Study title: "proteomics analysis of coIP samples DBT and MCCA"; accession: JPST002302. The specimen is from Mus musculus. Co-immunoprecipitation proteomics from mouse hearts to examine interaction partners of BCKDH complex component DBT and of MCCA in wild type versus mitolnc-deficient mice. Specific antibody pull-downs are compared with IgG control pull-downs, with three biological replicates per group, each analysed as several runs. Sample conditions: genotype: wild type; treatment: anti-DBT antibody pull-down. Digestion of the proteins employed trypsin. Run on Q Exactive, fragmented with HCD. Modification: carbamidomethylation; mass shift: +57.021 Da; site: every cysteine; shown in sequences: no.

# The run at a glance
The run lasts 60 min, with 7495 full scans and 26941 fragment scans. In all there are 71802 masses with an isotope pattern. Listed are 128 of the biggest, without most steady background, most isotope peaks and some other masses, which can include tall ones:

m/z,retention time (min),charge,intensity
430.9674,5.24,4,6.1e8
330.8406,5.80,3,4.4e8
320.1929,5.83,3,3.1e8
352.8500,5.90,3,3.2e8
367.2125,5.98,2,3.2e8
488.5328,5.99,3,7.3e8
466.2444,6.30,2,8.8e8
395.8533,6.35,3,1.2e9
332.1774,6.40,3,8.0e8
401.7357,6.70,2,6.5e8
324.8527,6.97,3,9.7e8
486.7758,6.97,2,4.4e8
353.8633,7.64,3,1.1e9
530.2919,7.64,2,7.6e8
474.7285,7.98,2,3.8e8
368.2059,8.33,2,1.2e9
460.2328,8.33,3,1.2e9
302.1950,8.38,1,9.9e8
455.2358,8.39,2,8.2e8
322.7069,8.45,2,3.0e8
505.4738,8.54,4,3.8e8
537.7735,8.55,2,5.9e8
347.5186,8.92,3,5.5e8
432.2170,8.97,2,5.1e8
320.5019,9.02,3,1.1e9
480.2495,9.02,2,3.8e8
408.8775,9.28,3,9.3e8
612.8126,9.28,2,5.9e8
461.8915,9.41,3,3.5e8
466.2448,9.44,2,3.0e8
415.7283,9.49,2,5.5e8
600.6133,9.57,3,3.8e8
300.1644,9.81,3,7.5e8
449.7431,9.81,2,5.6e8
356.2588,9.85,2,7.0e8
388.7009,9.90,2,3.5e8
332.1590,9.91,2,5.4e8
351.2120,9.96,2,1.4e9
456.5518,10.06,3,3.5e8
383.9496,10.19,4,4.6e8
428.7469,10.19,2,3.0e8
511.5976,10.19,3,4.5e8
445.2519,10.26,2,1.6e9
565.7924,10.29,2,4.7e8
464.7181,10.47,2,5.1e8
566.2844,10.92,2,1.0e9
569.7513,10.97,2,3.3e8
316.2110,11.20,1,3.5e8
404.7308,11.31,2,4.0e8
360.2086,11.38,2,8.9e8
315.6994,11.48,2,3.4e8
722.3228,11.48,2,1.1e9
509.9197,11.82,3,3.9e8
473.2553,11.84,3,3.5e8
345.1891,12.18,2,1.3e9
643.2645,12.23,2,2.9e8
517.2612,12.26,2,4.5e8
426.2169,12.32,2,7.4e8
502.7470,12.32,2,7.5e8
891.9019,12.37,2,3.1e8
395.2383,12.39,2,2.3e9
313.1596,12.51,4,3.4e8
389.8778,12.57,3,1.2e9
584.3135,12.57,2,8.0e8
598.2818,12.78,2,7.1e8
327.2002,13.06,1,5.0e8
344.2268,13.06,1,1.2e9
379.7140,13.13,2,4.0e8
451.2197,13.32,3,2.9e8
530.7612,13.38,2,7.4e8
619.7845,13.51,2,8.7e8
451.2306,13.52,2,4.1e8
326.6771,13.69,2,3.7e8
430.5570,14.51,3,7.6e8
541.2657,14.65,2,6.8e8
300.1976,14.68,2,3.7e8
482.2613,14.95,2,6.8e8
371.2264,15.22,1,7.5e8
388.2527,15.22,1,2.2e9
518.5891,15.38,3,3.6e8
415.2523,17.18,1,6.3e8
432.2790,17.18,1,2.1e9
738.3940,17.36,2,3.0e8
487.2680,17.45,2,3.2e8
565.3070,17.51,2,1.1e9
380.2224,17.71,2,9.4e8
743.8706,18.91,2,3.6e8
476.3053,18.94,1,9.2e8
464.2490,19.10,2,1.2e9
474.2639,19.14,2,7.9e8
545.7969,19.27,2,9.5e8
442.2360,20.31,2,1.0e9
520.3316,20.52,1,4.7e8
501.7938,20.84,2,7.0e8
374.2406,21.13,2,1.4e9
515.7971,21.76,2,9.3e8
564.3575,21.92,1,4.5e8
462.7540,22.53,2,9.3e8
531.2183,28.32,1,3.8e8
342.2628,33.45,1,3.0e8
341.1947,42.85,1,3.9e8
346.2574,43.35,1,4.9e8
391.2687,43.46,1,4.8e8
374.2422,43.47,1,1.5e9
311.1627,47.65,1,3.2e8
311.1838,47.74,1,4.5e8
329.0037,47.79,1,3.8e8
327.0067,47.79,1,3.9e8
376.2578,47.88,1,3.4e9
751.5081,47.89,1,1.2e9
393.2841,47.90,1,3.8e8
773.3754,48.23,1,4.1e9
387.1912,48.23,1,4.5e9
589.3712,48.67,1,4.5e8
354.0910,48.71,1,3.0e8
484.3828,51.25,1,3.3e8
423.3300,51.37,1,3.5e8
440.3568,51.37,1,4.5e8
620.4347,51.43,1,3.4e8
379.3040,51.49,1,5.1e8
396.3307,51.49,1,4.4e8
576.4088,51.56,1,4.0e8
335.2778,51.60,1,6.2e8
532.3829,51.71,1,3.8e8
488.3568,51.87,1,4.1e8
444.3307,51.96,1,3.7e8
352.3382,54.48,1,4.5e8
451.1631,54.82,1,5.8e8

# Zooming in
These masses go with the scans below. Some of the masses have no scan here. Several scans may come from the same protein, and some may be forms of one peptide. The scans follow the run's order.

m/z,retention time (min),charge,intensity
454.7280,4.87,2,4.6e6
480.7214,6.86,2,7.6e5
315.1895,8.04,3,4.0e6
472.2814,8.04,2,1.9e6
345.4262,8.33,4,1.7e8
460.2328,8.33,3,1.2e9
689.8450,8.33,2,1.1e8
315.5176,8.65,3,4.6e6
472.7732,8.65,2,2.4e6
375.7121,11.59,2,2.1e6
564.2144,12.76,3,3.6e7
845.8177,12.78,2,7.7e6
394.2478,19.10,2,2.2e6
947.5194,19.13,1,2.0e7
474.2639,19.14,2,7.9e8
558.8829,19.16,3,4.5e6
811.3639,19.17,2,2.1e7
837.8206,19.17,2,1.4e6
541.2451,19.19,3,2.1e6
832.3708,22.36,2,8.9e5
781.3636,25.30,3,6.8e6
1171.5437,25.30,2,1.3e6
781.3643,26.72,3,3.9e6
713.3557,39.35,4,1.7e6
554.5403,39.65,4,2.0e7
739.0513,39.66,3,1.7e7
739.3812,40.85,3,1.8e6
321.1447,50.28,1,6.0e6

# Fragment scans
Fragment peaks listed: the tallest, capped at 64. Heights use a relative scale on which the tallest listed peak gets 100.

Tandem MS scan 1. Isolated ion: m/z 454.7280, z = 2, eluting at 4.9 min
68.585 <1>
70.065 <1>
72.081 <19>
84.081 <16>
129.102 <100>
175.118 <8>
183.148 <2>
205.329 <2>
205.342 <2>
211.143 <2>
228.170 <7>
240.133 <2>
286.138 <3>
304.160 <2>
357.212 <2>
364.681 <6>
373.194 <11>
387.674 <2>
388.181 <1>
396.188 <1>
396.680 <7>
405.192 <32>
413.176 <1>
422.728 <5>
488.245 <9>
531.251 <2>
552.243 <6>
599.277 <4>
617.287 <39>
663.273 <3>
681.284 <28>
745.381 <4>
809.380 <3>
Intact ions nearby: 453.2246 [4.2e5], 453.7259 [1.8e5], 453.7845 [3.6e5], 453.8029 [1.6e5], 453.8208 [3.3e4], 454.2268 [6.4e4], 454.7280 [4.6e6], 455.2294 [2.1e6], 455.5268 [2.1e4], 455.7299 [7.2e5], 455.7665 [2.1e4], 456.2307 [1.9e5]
Interpreted peaks: y1+ (175.118), y2+ (304.160), y4+ (552.243), y5+ (681.284), y6+ (809.380), y6++ (405.192), b2+ (228.170), b3+ (357.212), y3-NH3+ (388.181), y4-CH4SO+ (488.245), y5-CH4SO+ (617.287), y5-H2O+ (663.273), y6-CH4SO+ (745.381), y6-CH4SO++ (373.194), y6-H2O++ (396.188), y6-NH3++ (396.680), b2-NH3+ (211.143), p-CH4SO++ (422.728), imm V (72.081), imm K-NH3 (84.081)
Rank 1: VKEM[Oxidation]TER
Confidence: almost certain

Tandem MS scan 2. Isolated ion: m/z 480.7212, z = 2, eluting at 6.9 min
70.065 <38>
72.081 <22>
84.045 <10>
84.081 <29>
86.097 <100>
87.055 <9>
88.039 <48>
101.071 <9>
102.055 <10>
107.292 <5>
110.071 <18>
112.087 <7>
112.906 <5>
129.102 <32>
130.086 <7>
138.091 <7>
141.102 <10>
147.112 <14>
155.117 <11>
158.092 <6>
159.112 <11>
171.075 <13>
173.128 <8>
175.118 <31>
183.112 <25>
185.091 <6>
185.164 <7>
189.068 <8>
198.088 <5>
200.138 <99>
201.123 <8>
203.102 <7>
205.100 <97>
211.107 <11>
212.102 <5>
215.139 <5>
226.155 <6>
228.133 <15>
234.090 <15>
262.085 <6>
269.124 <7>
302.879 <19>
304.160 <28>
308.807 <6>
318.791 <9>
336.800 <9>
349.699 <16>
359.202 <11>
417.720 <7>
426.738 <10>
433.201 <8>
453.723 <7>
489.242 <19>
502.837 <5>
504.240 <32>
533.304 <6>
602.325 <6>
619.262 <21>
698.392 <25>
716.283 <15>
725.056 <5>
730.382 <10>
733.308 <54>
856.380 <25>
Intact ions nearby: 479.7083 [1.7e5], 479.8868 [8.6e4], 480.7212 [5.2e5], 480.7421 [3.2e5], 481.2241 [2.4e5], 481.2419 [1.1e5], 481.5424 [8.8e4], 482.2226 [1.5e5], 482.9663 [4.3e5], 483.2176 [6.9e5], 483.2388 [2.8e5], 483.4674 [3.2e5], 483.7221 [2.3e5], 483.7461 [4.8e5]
Interpreted peaks: y1+ (175.118), y2+ (304.160), y3+ (433.201), y4+ (504.240), y5+ (619.262), y6+ (733.308), b2+ (228.133), y1-NH3+ (158.092), y6-NH3+ (716.283), b2-NH3+ (211.107), a1+ (87.055), a2+ (200.138), imm E-H2O (84.045), imm L/I (86.097), imm D (88.039), imm E (102.055), imm R-NH3 (112.087)
Rank 1: NLNDAEER
Confidence: almost certain

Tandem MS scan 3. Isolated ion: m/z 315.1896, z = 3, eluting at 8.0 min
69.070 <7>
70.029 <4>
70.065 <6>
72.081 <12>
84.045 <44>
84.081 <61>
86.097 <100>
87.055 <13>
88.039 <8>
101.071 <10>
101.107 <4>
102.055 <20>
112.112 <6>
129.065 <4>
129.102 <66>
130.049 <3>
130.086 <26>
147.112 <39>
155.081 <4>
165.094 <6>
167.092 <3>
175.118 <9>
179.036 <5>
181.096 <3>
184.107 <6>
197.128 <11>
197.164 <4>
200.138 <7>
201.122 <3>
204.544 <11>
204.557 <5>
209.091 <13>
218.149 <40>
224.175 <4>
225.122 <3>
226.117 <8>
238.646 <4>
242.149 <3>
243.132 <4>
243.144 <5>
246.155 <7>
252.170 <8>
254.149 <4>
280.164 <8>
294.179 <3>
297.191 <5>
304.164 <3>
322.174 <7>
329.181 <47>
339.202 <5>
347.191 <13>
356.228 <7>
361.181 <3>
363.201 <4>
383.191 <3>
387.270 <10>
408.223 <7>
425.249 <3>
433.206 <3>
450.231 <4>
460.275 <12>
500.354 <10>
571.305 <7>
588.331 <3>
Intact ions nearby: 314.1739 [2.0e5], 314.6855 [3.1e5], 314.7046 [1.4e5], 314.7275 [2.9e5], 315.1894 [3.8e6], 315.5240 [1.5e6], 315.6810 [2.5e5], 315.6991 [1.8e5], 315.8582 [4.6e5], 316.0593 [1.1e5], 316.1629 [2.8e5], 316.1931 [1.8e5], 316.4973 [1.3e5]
Interpreted peaks: y1+ (147.112), y2+ (218.149), y3+ (347.191), y4+ (460.275), y5+ (588.331), b2+ (243.144), b3+ (356.228), y1-H2O+ (129.102), y1-NH3+ (130.086), y2-H2O+ (200.138), y2-NH3+ (201.122), y3-H2O+ (329.181), y3-H2O++ (165.094), y5-NH3+ (571.305), b2-NH3+ (226.117), b3-NH3+ (339.202), a1+ (87.055), int. LE-H2O (225.122), int. IQ (242.149), int. LE (243.132), imm E-H2O (84.045), imm K-NH3 (84.081), imm L/I (86.097), imm Q (101.071), imm K (101.107), imm E (102.055)
Rank 1: NKIQLEAK
Confidence: almost certain

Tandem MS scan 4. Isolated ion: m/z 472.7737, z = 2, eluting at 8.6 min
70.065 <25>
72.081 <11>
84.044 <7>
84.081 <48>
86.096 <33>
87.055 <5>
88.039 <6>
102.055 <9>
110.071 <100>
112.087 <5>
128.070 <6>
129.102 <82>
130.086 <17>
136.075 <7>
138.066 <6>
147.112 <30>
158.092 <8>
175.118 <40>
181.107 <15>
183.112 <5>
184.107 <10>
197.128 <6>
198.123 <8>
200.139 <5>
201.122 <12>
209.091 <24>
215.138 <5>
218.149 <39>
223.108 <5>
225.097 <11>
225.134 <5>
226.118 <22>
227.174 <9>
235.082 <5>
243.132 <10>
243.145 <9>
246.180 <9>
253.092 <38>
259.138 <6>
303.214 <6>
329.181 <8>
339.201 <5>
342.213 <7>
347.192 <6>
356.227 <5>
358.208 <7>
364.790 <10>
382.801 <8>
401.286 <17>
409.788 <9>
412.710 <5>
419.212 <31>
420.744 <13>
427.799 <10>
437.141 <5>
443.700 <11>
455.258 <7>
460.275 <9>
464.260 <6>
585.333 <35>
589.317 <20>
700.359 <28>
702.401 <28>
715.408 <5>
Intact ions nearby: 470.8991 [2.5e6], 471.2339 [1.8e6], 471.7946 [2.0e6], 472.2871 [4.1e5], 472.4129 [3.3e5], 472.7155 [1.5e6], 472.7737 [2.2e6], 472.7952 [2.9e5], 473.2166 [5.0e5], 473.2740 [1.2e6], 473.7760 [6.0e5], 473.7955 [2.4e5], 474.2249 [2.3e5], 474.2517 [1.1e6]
Relative to scan 3, this peptide measures about 0.99 Da heavier. Shared peaks include scan 3's b2+, b3+, y1+, y2+, y3+ and y4+. Shifted by that mass: scan 3's y5+ to 589.317.
Interpreted peaks: y1+ (147.112), y2+ (218.149), y3+ (347.192), y4+ (460.275), y5+ (589.317), y6+ (702.401), b2+ (243.145), b3+ (356.227), y1-H2O+ (129.102), y1-NH3+ (130.086), y2-H2O+ (200.139), y2-NH3+ (201.122), y3-H2O+ (329.181), b2-H2O+ (225.134), b2-NH3+ (226.118), b3-NH3+ (339.201), a1+ (87.055), p-NH3++ (464.260), imm E-H2O (84.044), imm K-NH3 (84.081), imm L/I (86.096), imm E (102.055)
Rank 1: NKIQ[Deamidated]LEAK
Confidence: almost certain

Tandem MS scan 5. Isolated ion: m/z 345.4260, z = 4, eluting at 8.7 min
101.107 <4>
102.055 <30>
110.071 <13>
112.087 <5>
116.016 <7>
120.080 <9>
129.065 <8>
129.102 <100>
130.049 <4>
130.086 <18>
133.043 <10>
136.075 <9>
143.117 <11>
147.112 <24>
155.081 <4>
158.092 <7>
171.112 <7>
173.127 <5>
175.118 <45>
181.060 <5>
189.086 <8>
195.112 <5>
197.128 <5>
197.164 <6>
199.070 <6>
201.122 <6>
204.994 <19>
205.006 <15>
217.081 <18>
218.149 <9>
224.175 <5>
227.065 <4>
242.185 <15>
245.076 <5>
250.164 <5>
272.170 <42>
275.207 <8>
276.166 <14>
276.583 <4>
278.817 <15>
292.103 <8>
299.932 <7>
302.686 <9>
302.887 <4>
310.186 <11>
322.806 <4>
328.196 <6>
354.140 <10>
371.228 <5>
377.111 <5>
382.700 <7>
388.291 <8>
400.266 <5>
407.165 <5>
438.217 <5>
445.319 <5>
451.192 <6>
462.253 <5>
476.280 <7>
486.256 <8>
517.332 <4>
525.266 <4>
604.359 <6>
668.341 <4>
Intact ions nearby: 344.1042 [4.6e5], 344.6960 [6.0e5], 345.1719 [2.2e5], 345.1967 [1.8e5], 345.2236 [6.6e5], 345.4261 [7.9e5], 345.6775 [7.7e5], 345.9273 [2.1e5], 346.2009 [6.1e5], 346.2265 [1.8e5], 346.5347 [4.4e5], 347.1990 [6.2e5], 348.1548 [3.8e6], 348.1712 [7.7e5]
Interpreted peaks: y1+ (147.112), y2+ (275.207), y3+ (388.291), y4+ (517.332), y5+ (604.359), y5++ (302.686), y6++ (382.700), b2+ (242.185), b3+ (371.228), b4+ (486.256), y1-H2O+ (129.102), y1-NH3+ (130.086), y4-H2O++ (250.164), y7-H2O++ (438.217), b2-H2O+ (224.175), a1+ (101.107), imm E (102.055), imm C(cam) (133.043)
Rank 1: KLEDECSELKK
Confidence: almost certain

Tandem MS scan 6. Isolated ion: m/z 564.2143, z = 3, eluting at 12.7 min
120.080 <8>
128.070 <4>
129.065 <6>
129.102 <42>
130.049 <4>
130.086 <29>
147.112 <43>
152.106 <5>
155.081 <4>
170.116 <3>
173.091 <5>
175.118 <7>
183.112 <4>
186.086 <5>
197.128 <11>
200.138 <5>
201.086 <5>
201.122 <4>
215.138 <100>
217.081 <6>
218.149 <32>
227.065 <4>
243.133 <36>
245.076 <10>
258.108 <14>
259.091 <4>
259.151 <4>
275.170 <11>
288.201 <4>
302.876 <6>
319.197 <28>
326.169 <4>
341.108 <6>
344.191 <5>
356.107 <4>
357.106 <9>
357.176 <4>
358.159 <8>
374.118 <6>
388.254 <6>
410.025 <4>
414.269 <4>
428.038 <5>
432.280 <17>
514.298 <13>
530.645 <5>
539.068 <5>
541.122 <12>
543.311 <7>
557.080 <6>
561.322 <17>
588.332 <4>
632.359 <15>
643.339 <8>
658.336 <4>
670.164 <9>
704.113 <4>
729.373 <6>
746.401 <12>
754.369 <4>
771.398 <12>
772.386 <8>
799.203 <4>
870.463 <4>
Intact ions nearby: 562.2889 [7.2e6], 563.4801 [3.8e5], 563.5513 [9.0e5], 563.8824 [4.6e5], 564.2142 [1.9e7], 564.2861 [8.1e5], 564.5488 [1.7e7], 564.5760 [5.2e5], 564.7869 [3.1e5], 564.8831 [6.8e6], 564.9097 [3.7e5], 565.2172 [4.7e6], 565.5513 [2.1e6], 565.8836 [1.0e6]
Interpreted peaks: y1+ (147.112), y2+ (218.149), y3+ (319.197), y4+ (432.280), y5+ (561.322), y6+ (632.359), y7+ (746.401), b2+ (243.133), b3+ (358.159), y1-H2O+ (129.102), y1-NH3+ (130.086), y2-H2O+ (200.138), y2-NH3+ (201.122), y4-H2O+ (414.269), y5-H2O+ (543.311), y7-NH3+ (729.373), a2+ (215.138), int. TA-H2O (155.081), int. TA (173.091), int. NA (186.086), int. AE (201.086), int. ED-CO (217.081), int. ED-H2O (227.065), int. ED (245.076), int. EE (259.091)
Rank 1: LEDEEEM[Oxidation]NAELTAK plus an iron(III) ion in place of three protons (+52.911 Da), site not determined
Confidence: highly likely

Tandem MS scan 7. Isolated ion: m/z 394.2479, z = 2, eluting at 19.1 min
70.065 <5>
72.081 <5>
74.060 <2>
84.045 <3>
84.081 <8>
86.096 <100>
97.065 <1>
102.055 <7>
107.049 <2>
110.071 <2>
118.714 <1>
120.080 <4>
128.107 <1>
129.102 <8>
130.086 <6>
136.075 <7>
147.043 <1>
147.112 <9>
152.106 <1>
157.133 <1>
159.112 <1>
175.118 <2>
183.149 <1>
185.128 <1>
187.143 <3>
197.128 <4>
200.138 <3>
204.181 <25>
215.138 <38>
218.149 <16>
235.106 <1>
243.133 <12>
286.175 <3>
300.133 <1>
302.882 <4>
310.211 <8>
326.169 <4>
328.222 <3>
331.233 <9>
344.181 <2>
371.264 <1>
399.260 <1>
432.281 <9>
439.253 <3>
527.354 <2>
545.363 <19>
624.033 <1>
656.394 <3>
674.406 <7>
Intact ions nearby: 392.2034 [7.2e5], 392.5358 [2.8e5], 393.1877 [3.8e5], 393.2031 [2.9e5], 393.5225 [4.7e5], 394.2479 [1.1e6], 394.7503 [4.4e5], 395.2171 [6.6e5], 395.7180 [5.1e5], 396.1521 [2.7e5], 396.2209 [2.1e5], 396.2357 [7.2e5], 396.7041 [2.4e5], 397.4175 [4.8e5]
Interpreted peaks: y1+ (147.112), y2+ (218.149), y3+ (331.233), y4+ (432.281), y5+ (545.363), y6+ (674.406), b2+ (243.133), y1-H2O+ (129.102), y1-NH3+ (130.086), y2-H2O+ (200.138), y5-H2O+ (527.354), y6-H2O+ (656.394), b4-H2O+ (439.253), a2+ (215.138), a3+ (328.222), int. LA-CO (157.133), int. LA (185.128), int. TLA (286.175), int. ELT-H2O (326.169), int. ELT (344.181), int. LTLA (399.260), imm T (74.060), imm E-H2O (84.045), imm K-NH3 (84.081), imm L/I (86.096), imm E (102.055)
Rank 1: LELTLAK
Confidence: almost certain

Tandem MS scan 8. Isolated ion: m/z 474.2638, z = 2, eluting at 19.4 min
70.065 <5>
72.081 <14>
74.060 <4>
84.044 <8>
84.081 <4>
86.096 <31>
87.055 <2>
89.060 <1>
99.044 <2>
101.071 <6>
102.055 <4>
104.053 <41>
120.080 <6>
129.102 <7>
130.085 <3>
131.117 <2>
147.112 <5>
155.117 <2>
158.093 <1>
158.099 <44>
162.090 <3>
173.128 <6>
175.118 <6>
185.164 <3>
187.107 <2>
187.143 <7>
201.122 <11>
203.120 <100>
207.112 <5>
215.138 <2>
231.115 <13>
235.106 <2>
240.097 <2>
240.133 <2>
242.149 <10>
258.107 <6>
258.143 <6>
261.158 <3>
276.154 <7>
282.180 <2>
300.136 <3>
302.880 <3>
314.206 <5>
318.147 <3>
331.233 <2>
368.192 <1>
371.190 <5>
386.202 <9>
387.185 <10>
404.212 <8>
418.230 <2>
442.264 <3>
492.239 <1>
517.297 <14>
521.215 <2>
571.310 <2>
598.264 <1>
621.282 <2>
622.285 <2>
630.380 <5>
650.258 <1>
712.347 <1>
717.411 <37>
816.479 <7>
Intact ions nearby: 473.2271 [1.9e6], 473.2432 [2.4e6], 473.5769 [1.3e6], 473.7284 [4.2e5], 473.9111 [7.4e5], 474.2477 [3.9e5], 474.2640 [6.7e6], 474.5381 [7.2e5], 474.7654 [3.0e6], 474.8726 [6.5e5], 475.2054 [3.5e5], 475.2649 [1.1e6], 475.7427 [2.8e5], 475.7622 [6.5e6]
Interpreted peaks: y1+ (147.112), y2+ (276.154), y3+ (404.212), y4+ (517.297), y5+ (630.380), y6+ (717.411), y7+ (816.479), b2+ (231.115), b3+ (318.147), y1-H2O+ (129.102), y1-NH3+ (130.085), y2-H2O+ (258.143), y3-H2O+ (386.202), y3-NH3+ (387.185), b3-H2O+ (300.136), a2+ (203.120), int. SL-CO (173.128), int. VS (187.107), int. SL (201.122), int. QE-H2O (240.097), int. LQ (242.149), int. QE (258.107), int. SLL (314.206), int. LQE (371.190), int. SLLQ (442.264), imm V (72.081), imm E-H2O (84.044), imm K-NH3 (84.081), imm L/I (86.096), imm Q (101.071), imm E (102.055), imm M (104.053)
Rank 1: MVSLLQEK
Confidence: almost certain

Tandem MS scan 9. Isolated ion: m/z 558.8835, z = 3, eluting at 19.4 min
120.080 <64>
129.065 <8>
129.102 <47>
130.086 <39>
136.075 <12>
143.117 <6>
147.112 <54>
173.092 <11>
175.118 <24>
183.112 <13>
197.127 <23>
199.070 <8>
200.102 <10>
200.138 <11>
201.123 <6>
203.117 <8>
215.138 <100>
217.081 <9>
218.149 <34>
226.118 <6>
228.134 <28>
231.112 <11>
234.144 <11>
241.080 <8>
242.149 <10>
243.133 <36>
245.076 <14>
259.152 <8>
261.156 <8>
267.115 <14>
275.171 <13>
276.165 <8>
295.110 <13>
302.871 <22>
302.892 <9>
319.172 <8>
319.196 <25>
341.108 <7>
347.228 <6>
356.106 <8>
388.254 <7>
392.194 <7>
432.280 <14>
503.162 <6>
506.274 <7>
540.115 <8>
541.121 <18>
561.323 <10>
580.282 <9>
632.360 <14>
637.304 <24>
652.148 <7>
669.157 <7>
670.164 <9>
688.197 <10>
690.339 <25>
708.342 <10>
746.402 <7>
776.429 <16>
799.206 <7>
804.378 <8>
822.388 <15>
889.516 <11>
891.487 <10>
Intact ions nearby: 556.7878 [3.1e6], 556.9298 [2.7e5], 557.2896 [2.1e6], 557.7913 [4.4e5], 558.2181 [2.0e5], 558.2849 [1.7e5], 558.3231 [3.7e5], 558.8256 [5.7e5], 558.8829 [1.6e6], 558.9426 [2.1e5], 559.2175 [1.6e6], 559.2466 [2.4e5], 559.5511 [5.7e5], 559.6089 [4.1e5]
Relative to scan 6, the neutral mass is about 15.99 Da lighter. The peaks in common include that scan's b2+, y1+, y2+, y3+, y4+, y5+, y6+ and y7+.
Interpreted peaks: y1+ (147.112), y2+ (218.149), y3+ (319.196), y4+ (432.280), y5+ (561.323), y6+ (632.360), y7+ (746.402), b2+ (243.133), b4+ (540.115), b5+ (669.157), y1-H2O+ (129.102), y1-NH3+ (130.086), y2-H2O+ (200.138), y2-NH3+ (201.123), a2+ (215.138)
Rank 1: LEDEEEMNAELTAK with an iron(III) ion in place of three protons (+52.911 Da); the site is not settled
Confidence: highly likely

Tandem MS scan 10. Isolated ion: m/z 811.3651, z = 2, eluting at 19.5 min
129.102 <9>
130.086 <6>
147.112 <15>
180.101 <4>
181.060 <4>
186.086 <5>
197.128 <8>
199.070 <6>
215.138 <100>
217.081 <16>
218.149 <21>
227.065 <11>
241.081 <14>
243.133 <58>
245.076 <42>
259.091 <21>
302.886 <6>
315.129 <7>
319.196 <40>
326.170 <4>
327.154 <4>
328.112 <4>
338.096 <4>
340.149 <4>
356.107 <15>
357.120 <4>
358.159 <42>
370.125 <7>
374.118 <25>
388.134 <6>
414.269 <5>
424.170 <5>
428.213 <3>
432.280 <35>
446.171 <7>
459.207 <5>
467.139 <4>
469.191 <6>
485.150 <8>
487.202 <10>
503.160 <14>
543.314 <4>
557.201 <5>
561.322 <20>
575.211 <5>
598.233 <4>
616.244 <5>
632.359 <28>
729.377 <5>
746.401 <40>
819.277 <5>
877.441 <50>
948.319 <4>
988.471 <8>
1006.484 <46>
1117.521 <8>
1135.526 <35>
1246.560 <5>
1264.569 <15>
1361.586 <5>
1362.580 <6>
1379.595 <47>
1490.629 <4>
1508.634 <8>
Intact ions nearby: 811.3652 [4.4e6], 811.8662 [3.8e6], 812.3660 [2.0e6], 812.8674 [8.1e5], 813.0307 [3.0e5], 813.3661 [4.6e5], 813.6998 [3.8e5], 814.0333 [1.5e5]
Against scan 9, this peptide measures about 52.91 Da lighter. Shared peaks include that scan's b2+, y1+, y2+, y3+, y4+, y5+, y6+ and y7+. Moved by the same mass: scan 9's b4+ to 487.202, b5+ to 616.244.
Interpreted peaks: y1+ (147.112), y2+ (218.149), y3+ (319.196), y4+ (432.280), y5+ (561.322), y6+ (632.359), y7+ (746.401), y8+ (877.441), y9+ (1006.484), y10+ (1135.526), y11+ (1264.569), y12+ (1379.595), y13+ (1508.634), b2+ (243.133), b3+ (358.159), b4+ (487.202), b5+ (616.244), y1-H2O+ (129.102), y1-NH3+ (130.086), y4-H2O+ (414.269), y5-H2O+ (543.314), y7-NH3+ (729.377), y9-H2O+ (988.471), y10-H2O+ (1117.521), y11-H2O+ (1246.560), y12-H2O+ (1361.586), y12-NH3+ (1362.580), y13-H2O+ (1490.629), b3-H2O+ (340.149), b4-H2O+ (469.191), b5-H2O+ (598.233), a2+ (215.138), a4+ (459.207), int. NA (186.086), int. ED-CO (217.081), int. ED-H2O (227.065), int. EE-H2O (241.081), int. ED (245.076), int. EE (259.091), int. NAE (315.129), int. EDE-H2O (356.107), int. EEE-H2O (370.125), int. EDE (374.118), int. EEE (388.134), int. NAEL (428.213), int. EMNA (446.171), int. EDEE (503.160)
Rank 1: LEDEEEMNAELTAK
Confidence: almost certain

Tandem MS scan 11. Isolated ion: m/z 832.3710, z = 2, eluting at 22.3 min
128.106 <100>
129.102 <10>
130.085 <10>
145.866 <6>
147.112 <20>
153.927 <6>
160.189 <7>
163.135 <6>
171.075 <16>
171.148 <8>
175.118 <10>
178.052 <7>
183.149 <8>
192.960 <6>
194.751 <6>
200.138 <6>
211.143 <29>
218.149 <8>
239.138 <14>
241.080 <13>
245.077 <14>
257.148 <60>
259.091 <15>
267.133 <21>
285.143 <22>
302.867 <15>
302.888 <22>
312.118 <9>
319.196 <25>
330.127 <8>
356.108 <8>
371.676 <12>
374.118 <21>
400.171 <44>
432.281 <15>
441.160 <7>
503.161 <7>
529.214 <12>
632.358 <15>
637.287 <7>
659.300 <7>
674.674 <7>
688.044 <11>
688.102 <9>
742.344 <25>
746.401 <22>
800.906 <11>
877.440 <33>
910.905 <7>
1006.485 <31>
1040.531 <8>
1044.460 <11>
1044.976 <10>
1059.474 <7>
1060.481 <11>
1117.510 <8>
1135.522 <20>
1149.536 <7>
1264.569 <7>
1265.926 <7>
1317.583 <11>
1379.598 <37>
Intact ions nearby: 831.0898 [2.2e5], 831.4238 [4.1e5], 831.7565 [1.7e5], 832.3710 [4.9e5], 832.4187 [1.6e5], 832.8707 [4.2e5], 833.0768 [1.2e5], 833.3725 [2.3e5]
Against scan 10, this peptide measures about 42.01 Da heavier. Recurring here: scan 10's y4+, y6+, y7+, y8+, y9+, y10+, y11+ and y12+. Moved by the same mass: that scan's b2+ to 285.143, b3+ to 400.171, b4+ to 529.214.
Interpreted peaks: y1+ (147.112), y2+ (218.149), y3+ (319.196), y4+ (432.281), y6+ (632.358), y7+ (746.401), y8+ (877.440), y9+ (1006.485), y10+ (1135.522), y11+ (1264.569), y12+ (1379.598), b2+ (285.143), b3+ (400.171), b4+ (529.214), y1-H2O+ (129.102), y1-NH3+ (130.085), y2-H2O+ (200.138), y10-H2O+ (1117.510), b2-H2O+ (267.133), a1+ (128.106), a2+ (257.148), int. EE-H2O (241.080), int. ED (245.077), int. EE (259.091), int. EDE-H2O (356.108), int. EDE (374.118), int. EDEE (503.161)
Rank 1: [Acetyl]-LEDEEEMNAELTAK
Confidence: more likely than not

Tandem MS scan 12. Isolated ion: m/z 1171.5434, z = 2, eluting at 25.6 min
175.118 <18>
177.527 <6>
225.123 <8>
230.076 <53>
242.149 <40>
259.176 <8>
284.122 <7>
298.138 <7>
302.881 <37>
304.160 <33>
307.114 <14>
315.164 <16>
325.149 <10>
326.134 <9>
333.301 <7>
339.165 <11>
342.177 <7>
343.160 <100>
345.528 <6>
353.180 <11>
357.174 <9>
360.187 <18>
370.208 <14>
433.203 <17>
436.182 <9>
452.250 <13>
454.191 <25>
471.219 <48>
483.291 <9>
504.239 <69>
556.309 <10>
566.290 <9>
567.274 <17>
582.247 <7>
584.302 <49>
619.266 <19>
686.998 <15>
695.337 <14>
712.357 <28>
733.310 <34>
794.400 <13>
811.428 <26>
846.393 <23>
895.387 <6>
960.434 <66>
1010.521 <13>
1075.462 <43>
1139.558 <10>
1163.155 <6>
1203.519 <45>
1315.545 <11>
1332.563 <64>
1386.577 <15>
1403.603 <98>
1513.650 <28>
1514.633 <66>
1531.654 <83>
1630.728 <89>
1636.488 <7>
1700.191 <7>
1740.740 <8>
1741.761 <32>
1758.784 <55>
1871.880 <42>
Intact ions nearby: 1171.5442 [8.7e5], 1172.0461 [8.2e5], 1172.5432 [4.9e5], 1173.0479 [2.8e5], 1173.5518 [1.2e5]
Against scan 2, this peptide measures about 1381.64 Da heavier. The peaks in common include that scan's y1+, y2+, y3+, y4+, y5+ and y6+.
Interpreted peaks: y1+ (175.118), y2+ (304.160), y3+ (433.203), y4+ (504.239), y5+ (619.266), y6+ (733.310), y7+ (846.393), y8+ (960.434), y9+ (1075.462), y10+ (1203.519), y11+ (1332.563), y12+ (1403.603), y13+ (1531.654), y14+ (1630.728), y15+ (1758.784), y16+ (1871.880), b2+ (230.076), b3+ (343.160), b4+ (471.219), b5+ (584.302), b6+ (712.357), b7+ (811.428), b9+ (1010.521), b10+ (1139.558), y11-NH3+ (1315.545), y12-NH3+ (1386.577), y13-H2O+ (1513.650), y13-NH3+ (1514.633), y15-NH3+ (1741.761), b3-H2O+ (325.149), b3-NH3+ (326.134), b4-NH3+ (454.191), b5-H2O+ (566.290), b5-NH3+ (567.274), b6-NH3+ (695.337), b7-NH3+ (794.400), a3+ (315.164), a5+ (556.309), int. LQ (242.149), int. NLN (342.177), int. DLQ (357.174), int. QLQ (370.208), int. LQLQ (483.291)
Rank 1: NDLQLQVQAEQDNLNDAEER
Confidence: almost certain

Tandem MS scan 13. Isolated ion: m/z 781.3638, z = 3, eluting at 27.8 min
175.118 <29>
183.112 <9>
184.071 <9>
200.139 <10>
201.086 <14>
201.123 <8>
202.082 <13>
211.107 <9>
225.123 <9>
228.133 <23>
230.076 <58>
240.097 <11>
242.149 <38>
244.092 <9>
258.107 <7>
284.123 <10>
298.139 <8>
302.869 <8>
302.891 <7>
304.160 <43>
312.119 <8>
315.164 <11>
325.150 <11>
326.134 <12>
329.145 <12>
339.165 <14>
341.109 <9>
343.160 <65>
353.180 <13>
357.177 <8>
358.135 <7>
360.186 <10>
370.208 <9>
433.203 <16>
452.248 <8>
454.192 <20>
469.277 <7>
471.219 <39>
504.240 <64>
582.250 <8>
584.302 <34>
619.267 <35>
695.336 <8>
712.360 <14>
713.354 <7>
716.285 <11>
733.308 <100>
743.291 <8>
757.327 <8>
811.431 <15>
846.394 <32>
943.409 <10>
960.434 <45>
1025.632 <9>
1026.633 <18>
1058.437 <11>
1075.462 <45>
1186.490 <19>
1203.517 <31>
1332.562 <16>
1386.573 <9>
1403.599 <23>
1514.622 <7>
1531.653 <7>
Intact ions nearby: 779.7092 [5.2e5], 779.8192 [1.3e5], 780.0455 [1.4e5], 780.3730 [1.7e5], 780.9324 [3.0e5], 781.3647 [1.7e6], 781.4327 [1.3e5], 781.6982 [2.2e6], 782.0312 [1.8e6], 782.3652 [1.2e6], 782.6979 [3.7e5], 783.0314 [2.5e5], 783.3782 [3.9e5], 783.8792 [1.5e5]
The same neutral mass as scan 12, in a different charge state, but 2 min later. Shared peaks include scan 12's y6+, y7+, y8+, y9+, y10+, y11+, y12+ and y13+.
Interpreted peaks: y1+ (175.118), y2+ (304.160), y3+ (433.203), y4+ (504.240), y5+ (619.267), y6+ (733.308), y7+ (846.394), y8+ (960.434), y9+ (1075.462), y10+ (1203.517), y11+ (1332.562), y12+ (1403.599), y13+ (1531.653), b2+ (230.076), b3+ (343.160), b4+ (471.219), b5+ (584.302), b6+ (712.360), b7+ (811.431), y6-NH3+ (716.285), y8-NH3+ (943.409), y9-NH3+ (1058.437), y10-NH3+ (1186.490), y12-NH3+ (1386.573), y13-NH3+ (1514.622), y13-H2O++ (757.327), b3-H2O+ (325.150), b3-NH3+ (326.134), b4-NH3+ (454.192), b6-NH3+ (695.336), a2+ (202.082), a3+ (315.164), int. QV-CO (200.139), int. AE (201.086), int. QV (228.133), int. EQ-H2O (240.097), int. LQ (242.149), int. QD (244.092), int. EQ (258.107), int. QAE (329.145), int. DLQ (357.177), int. QDN (358.135), int. QLQ (370.208), int. QLQV (469.277)
Rank 1: NDLQLQVQAEQDNLNDAEER
Confidence: almost certain

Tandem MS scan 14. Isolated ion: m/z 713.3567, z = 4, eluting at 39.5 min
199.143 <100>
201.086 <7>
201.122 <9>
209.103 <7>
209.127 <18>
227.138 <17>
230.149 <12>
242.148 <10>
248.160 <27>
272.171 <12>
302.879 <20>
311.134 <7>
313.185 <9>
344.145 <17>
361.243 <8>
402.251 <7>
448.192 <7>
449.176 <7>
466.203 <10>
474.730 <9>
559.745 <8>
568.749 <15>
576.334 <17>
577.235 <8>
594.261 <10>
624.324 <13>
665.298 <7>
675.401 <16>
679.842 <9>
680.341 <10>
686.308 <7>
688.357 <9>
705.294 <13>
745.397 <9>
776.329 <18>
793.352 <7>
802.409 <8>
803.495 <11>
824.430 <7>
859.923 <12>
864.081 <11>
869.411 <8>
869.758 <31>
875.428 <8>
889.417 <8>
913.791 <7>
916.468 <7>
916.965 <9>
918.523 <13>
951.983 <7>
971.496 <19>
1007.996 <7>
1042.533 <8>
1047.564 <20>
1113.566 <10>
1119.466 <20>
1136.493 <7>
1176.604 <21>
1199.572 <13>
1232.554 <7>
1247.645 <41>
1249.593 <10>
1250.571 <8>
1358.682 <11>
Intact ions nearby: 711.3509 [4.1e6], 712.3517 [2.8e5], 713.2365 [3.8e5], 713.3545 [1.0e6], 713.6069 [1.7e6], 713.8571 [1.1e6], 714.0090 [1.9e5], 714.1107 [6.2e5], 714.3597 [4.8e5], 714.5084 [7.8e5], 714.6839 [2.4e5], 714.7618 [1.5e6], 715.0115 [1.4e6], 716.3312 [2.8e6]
Interpreted peaks: y2+ (248.160), y3+ (361.243), y5+ (576.334), y6+ (675.401), y7+ (803.495), y7++ (402.251), y8+ (918.523), y9+ (1047.564), y10+ (1176.604), y11+ (1247.645), y11++ (624.324), y12++ (688.357), y14++ (802.409), y15++ (859.923), y16++ (916.468), y17++ (951.983), y23+++ (875.428), b2+ (227.138), b8++ (474.730), y2-H2O+ (230.149), y12-NH3+ (1358.682), y12-NH3++ (679.842), b2-H2O+ (209.127), a2+ (199.143), int. EA (201.086), int. AH (209.103), int. LQ (242.148), int. QAL (313.185), int. LDD (344.145), int. QEAH (466.203), y12-NH3++ M+1 (680.341), y16++ M+1 (916.965)
Rank 1: [Acetyl]-ALQEAHQQALDDLQAEEDKVNTLTK
Confidence: about even

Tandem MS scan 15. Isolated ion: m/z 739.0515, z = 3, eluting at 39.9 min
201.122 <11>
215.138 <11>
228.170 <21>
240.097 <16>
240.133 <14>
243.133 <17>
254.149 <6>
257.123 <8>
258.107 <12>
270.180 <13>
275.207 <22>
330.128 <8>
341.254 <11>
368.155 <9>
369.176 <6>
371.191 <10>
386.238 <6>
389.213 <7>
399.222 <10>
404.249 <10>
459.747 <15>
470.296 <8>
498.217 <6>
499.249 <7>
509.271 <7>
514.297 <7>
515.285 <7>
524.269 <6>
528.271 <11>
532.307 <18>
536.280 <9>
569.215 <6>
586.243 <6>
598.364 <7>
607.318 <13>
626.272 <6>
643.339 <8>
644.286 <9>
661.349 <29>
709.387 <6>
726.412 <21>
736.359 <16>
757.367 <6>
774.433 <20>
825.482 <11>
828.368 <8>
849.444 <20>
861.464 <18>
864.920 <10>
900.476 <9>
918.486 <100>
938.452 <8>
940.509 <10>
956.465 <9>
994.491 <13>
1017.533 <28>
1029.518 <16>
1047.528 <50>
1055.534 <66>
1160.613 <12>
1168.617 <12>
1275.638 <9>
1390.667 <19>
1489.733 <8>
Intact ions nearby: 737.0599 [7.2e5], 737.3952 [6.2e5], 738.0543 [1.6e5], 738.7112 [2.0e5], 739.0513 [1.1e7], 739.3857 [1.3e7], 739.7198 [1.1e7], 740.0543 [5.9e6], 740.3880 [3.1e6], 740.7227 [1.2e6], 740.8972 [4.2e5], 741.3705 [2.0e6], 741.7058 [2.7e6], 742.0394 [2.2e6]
Interpreted peaks: y2+ (275.207), y3+ (404.249), y4+ (532.307), y5+ (661.349), y6+ (774.433), y7+ (861.464), y8+ (918.486), y8++ (459.747), y9+ (1047.528), y9++ (524.269), y10+ (1160.613), y11+ (1275.638), y12+ (1390.667), y13+ (1489.733), y17++ (994.491), b2+ (228.170), b3+ (341.254), b4+ (470.296), b6+ (726.412), b7+ (825.482), b8+ (940.509), b9+ (1055.534), b9++ (528.271), b10+ (1168.617), y3-H2O+ (386.238), y4-H2O+ (514.297), y4-NH3+ (515.285), y5-H2O+ (643.339), y8-H2O+ (900.476), y9-H2O+ (1029.518), y13-H2O++ (736.359), y15-NH3++ (864.920), b6-NH3+ (709.387), int. SL (201.122), int. LE-CO (215.138), int. EQ-H2O (240.097), int. LE (243.133), int. QQ (257.123), int. EQ (258.107), int. VDD (330.128), int. LEQ (371.191), int. LEQQ (499.249)
Rank 1: VKLEQQVDDLEGSLEQEKK
Confidence: almost certain

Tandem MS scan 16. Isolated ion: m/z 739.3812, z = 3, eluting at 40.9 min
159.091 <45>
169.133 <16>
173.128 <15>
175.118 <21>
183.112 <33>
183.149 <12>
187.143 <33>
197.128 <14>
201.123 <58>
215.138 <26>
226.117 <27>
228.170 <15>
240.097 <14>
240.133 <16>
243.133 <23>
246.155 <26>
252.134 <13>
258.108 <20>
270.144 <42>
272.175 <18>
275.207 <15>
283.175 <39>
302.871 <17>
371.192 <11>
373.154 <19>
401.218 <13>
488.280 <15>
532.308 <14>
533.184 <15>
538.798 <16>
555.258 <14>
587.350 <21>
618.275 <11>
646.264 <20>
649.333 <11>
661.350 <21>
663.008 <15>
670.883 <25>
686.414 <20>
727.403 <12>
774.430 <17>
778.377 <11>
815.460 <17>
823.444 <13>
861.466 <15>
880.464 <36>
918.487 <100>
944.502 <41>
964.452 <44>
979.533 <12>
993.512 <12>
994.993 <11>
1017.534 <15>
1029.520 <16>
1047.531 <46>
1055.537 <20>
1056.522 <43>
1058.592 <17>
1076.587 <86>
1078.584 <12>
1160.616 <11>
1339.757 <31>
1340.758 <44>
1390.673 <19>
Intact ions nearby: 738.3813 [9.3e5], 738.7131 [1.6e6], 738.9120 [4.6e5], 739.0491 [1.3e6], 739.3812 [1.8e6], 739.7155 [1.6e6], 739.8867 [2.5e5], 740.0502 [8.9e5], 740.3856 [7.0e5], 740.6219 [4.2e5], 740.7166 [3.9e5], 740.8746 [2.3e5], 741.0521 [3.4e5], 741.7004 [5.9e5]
Compared with scan 15, this peptide measures about 0.99 Da heavier. Recurring here: scan 15's y4+, y5+, y6+, y7+, y8+, y9+, y10+ and y12+. Shifted by that mass, divided by the ion's charge: scan 15's b6+ to 727.403, b9+ to 1056.522, y17++ to 994.993.
Interpreted peaks: y2+ (275.207), y4+ (532.308), y5+ (661.350), y6+ (774.430), y7+ (861.466), y8+ (918.487), y9+ (1047.531), y10+ (1160.616), y12+ (1390.673), y17++ (994.993), b2+ (228.170), b6+ (727.403), b9+ (1056.522), y9-H2O+ (1029.520), int. LEQ (371.192)
Rank 1: VKLEQQ[Deamidated]VDDLEGSLEQEKK
Confidence: about even
Also possible: VKLEQ[Deamidated]QVDDLEGSLEQEKK - about even

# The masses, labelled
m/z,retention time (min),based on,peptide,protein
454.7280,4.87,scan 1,VKEM[Oxidation]TER,Myh6 (or a close relative)
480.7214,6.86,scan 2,NLNDAEER,Myh6
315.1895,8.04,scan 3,NKIQLEAK,Myh6 (or a close relative)
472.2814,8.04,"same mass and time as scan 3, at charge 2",NKIQLEAK,Myh6 (or a close relative)
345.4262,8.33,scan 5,KLEDECSELKK,Myh6 (or a close relative)
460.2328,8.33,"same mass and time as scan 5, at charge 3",KLEDECSELKK,Myh6 (or a close relative)
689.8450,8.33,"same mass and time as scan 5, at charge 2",KLEDECSELKK,Myh6 (or a close relative)
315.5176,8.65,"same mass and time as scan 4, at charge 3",NKIQ[Deamidated]LEAK,Myh6 (or a close relative)
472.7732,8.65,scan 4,NKIQ[Deamidated]LEAK,Myh6 (or a close relative)
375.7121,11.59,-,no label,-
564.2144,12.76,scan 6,"LEDEEEM[Oxidation]NAELTAK plus an iron(III) ion in place of three protons (+52.911 Da), site not determined",Myh6 (or a close relative)
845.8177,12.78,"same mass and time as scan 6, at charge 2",LEDEEEM[Oxidation]NAELTAK + an iron(III) ion in place of three protons (+52.911 Da) (site open),Myh6 (or a close relative)
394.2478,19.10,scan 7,LELTLAK,Myh6 (or a close relative)
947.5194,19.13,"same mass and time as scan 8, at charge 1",MVSLLQEK,Myh6 (or a close relative)
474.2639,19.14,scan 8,MVSLLQEK,Myh6 (or a close relative)
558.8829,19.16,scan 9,"LEDEEEMNAELTAK and an iron(III) ion in place of three protons (+52.911 Da), position not fixed by the fragments",Myh6 (or a close relative)
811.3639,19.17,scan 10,LEDEEEMNAELTAK,Myh6 (or a close relative)
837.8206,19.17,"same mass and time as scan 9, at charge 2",LEDEEEMNAELTAK with an iron(III) ion in place of three protons (+52.911 Da); the site is not settled,Myh6 (or a close relative)
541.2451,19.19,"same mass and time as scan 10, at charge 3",LEDEEEMNAELTAK,Myh6 (or a close relative)
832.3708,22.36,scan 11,[Acetyl]-LEDEEEMNAELTAK (uncertain),"Myh6 (or a close relative), if the peptide is right"
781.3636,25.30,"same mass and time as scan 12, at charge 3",NDLQLQVQAEQDNLNDAEER,Myh6
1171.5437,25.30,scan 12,NDLQLQVQAEQDNLNDAEER,Myh6
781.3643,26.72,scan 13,NDLQLQVQAEQDNLNDAEER,Myh6
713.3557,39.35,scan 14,[Acetyl]-ALQEAHQQALDDLQAEEDKVNTLTK (uncertain),"Myh6 (or a close relative), if the peptide is right"
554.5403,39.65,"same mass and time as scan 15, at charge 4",VKLEQQVDDLEGSLEQEKK,Myh6 (or a close relative)
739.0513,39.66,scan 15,VKLEQQVDDLEGSLEQEKK,Myh6 (or a close relative)
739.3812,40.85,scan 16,VKLEQQ[Deamidated]VDDLEGSLEQEKK (site uncertain),Myh6 (or a close relative)
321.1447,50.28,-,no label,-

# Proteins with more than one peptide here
- Scans 1, 2, 3, 4, 5, 6, 7, 8, 9, 10, 12, 13, 15 and 16: 9 peptides of Myosin-6 (Myh6, Q02566). These scans cover residues 879-906, 913-941, 944-954, 959-965 and 1027-1045 of its 1938 residues. 7 of the peptides could also come from a close relative. Scans 11 and 14 may belong here too.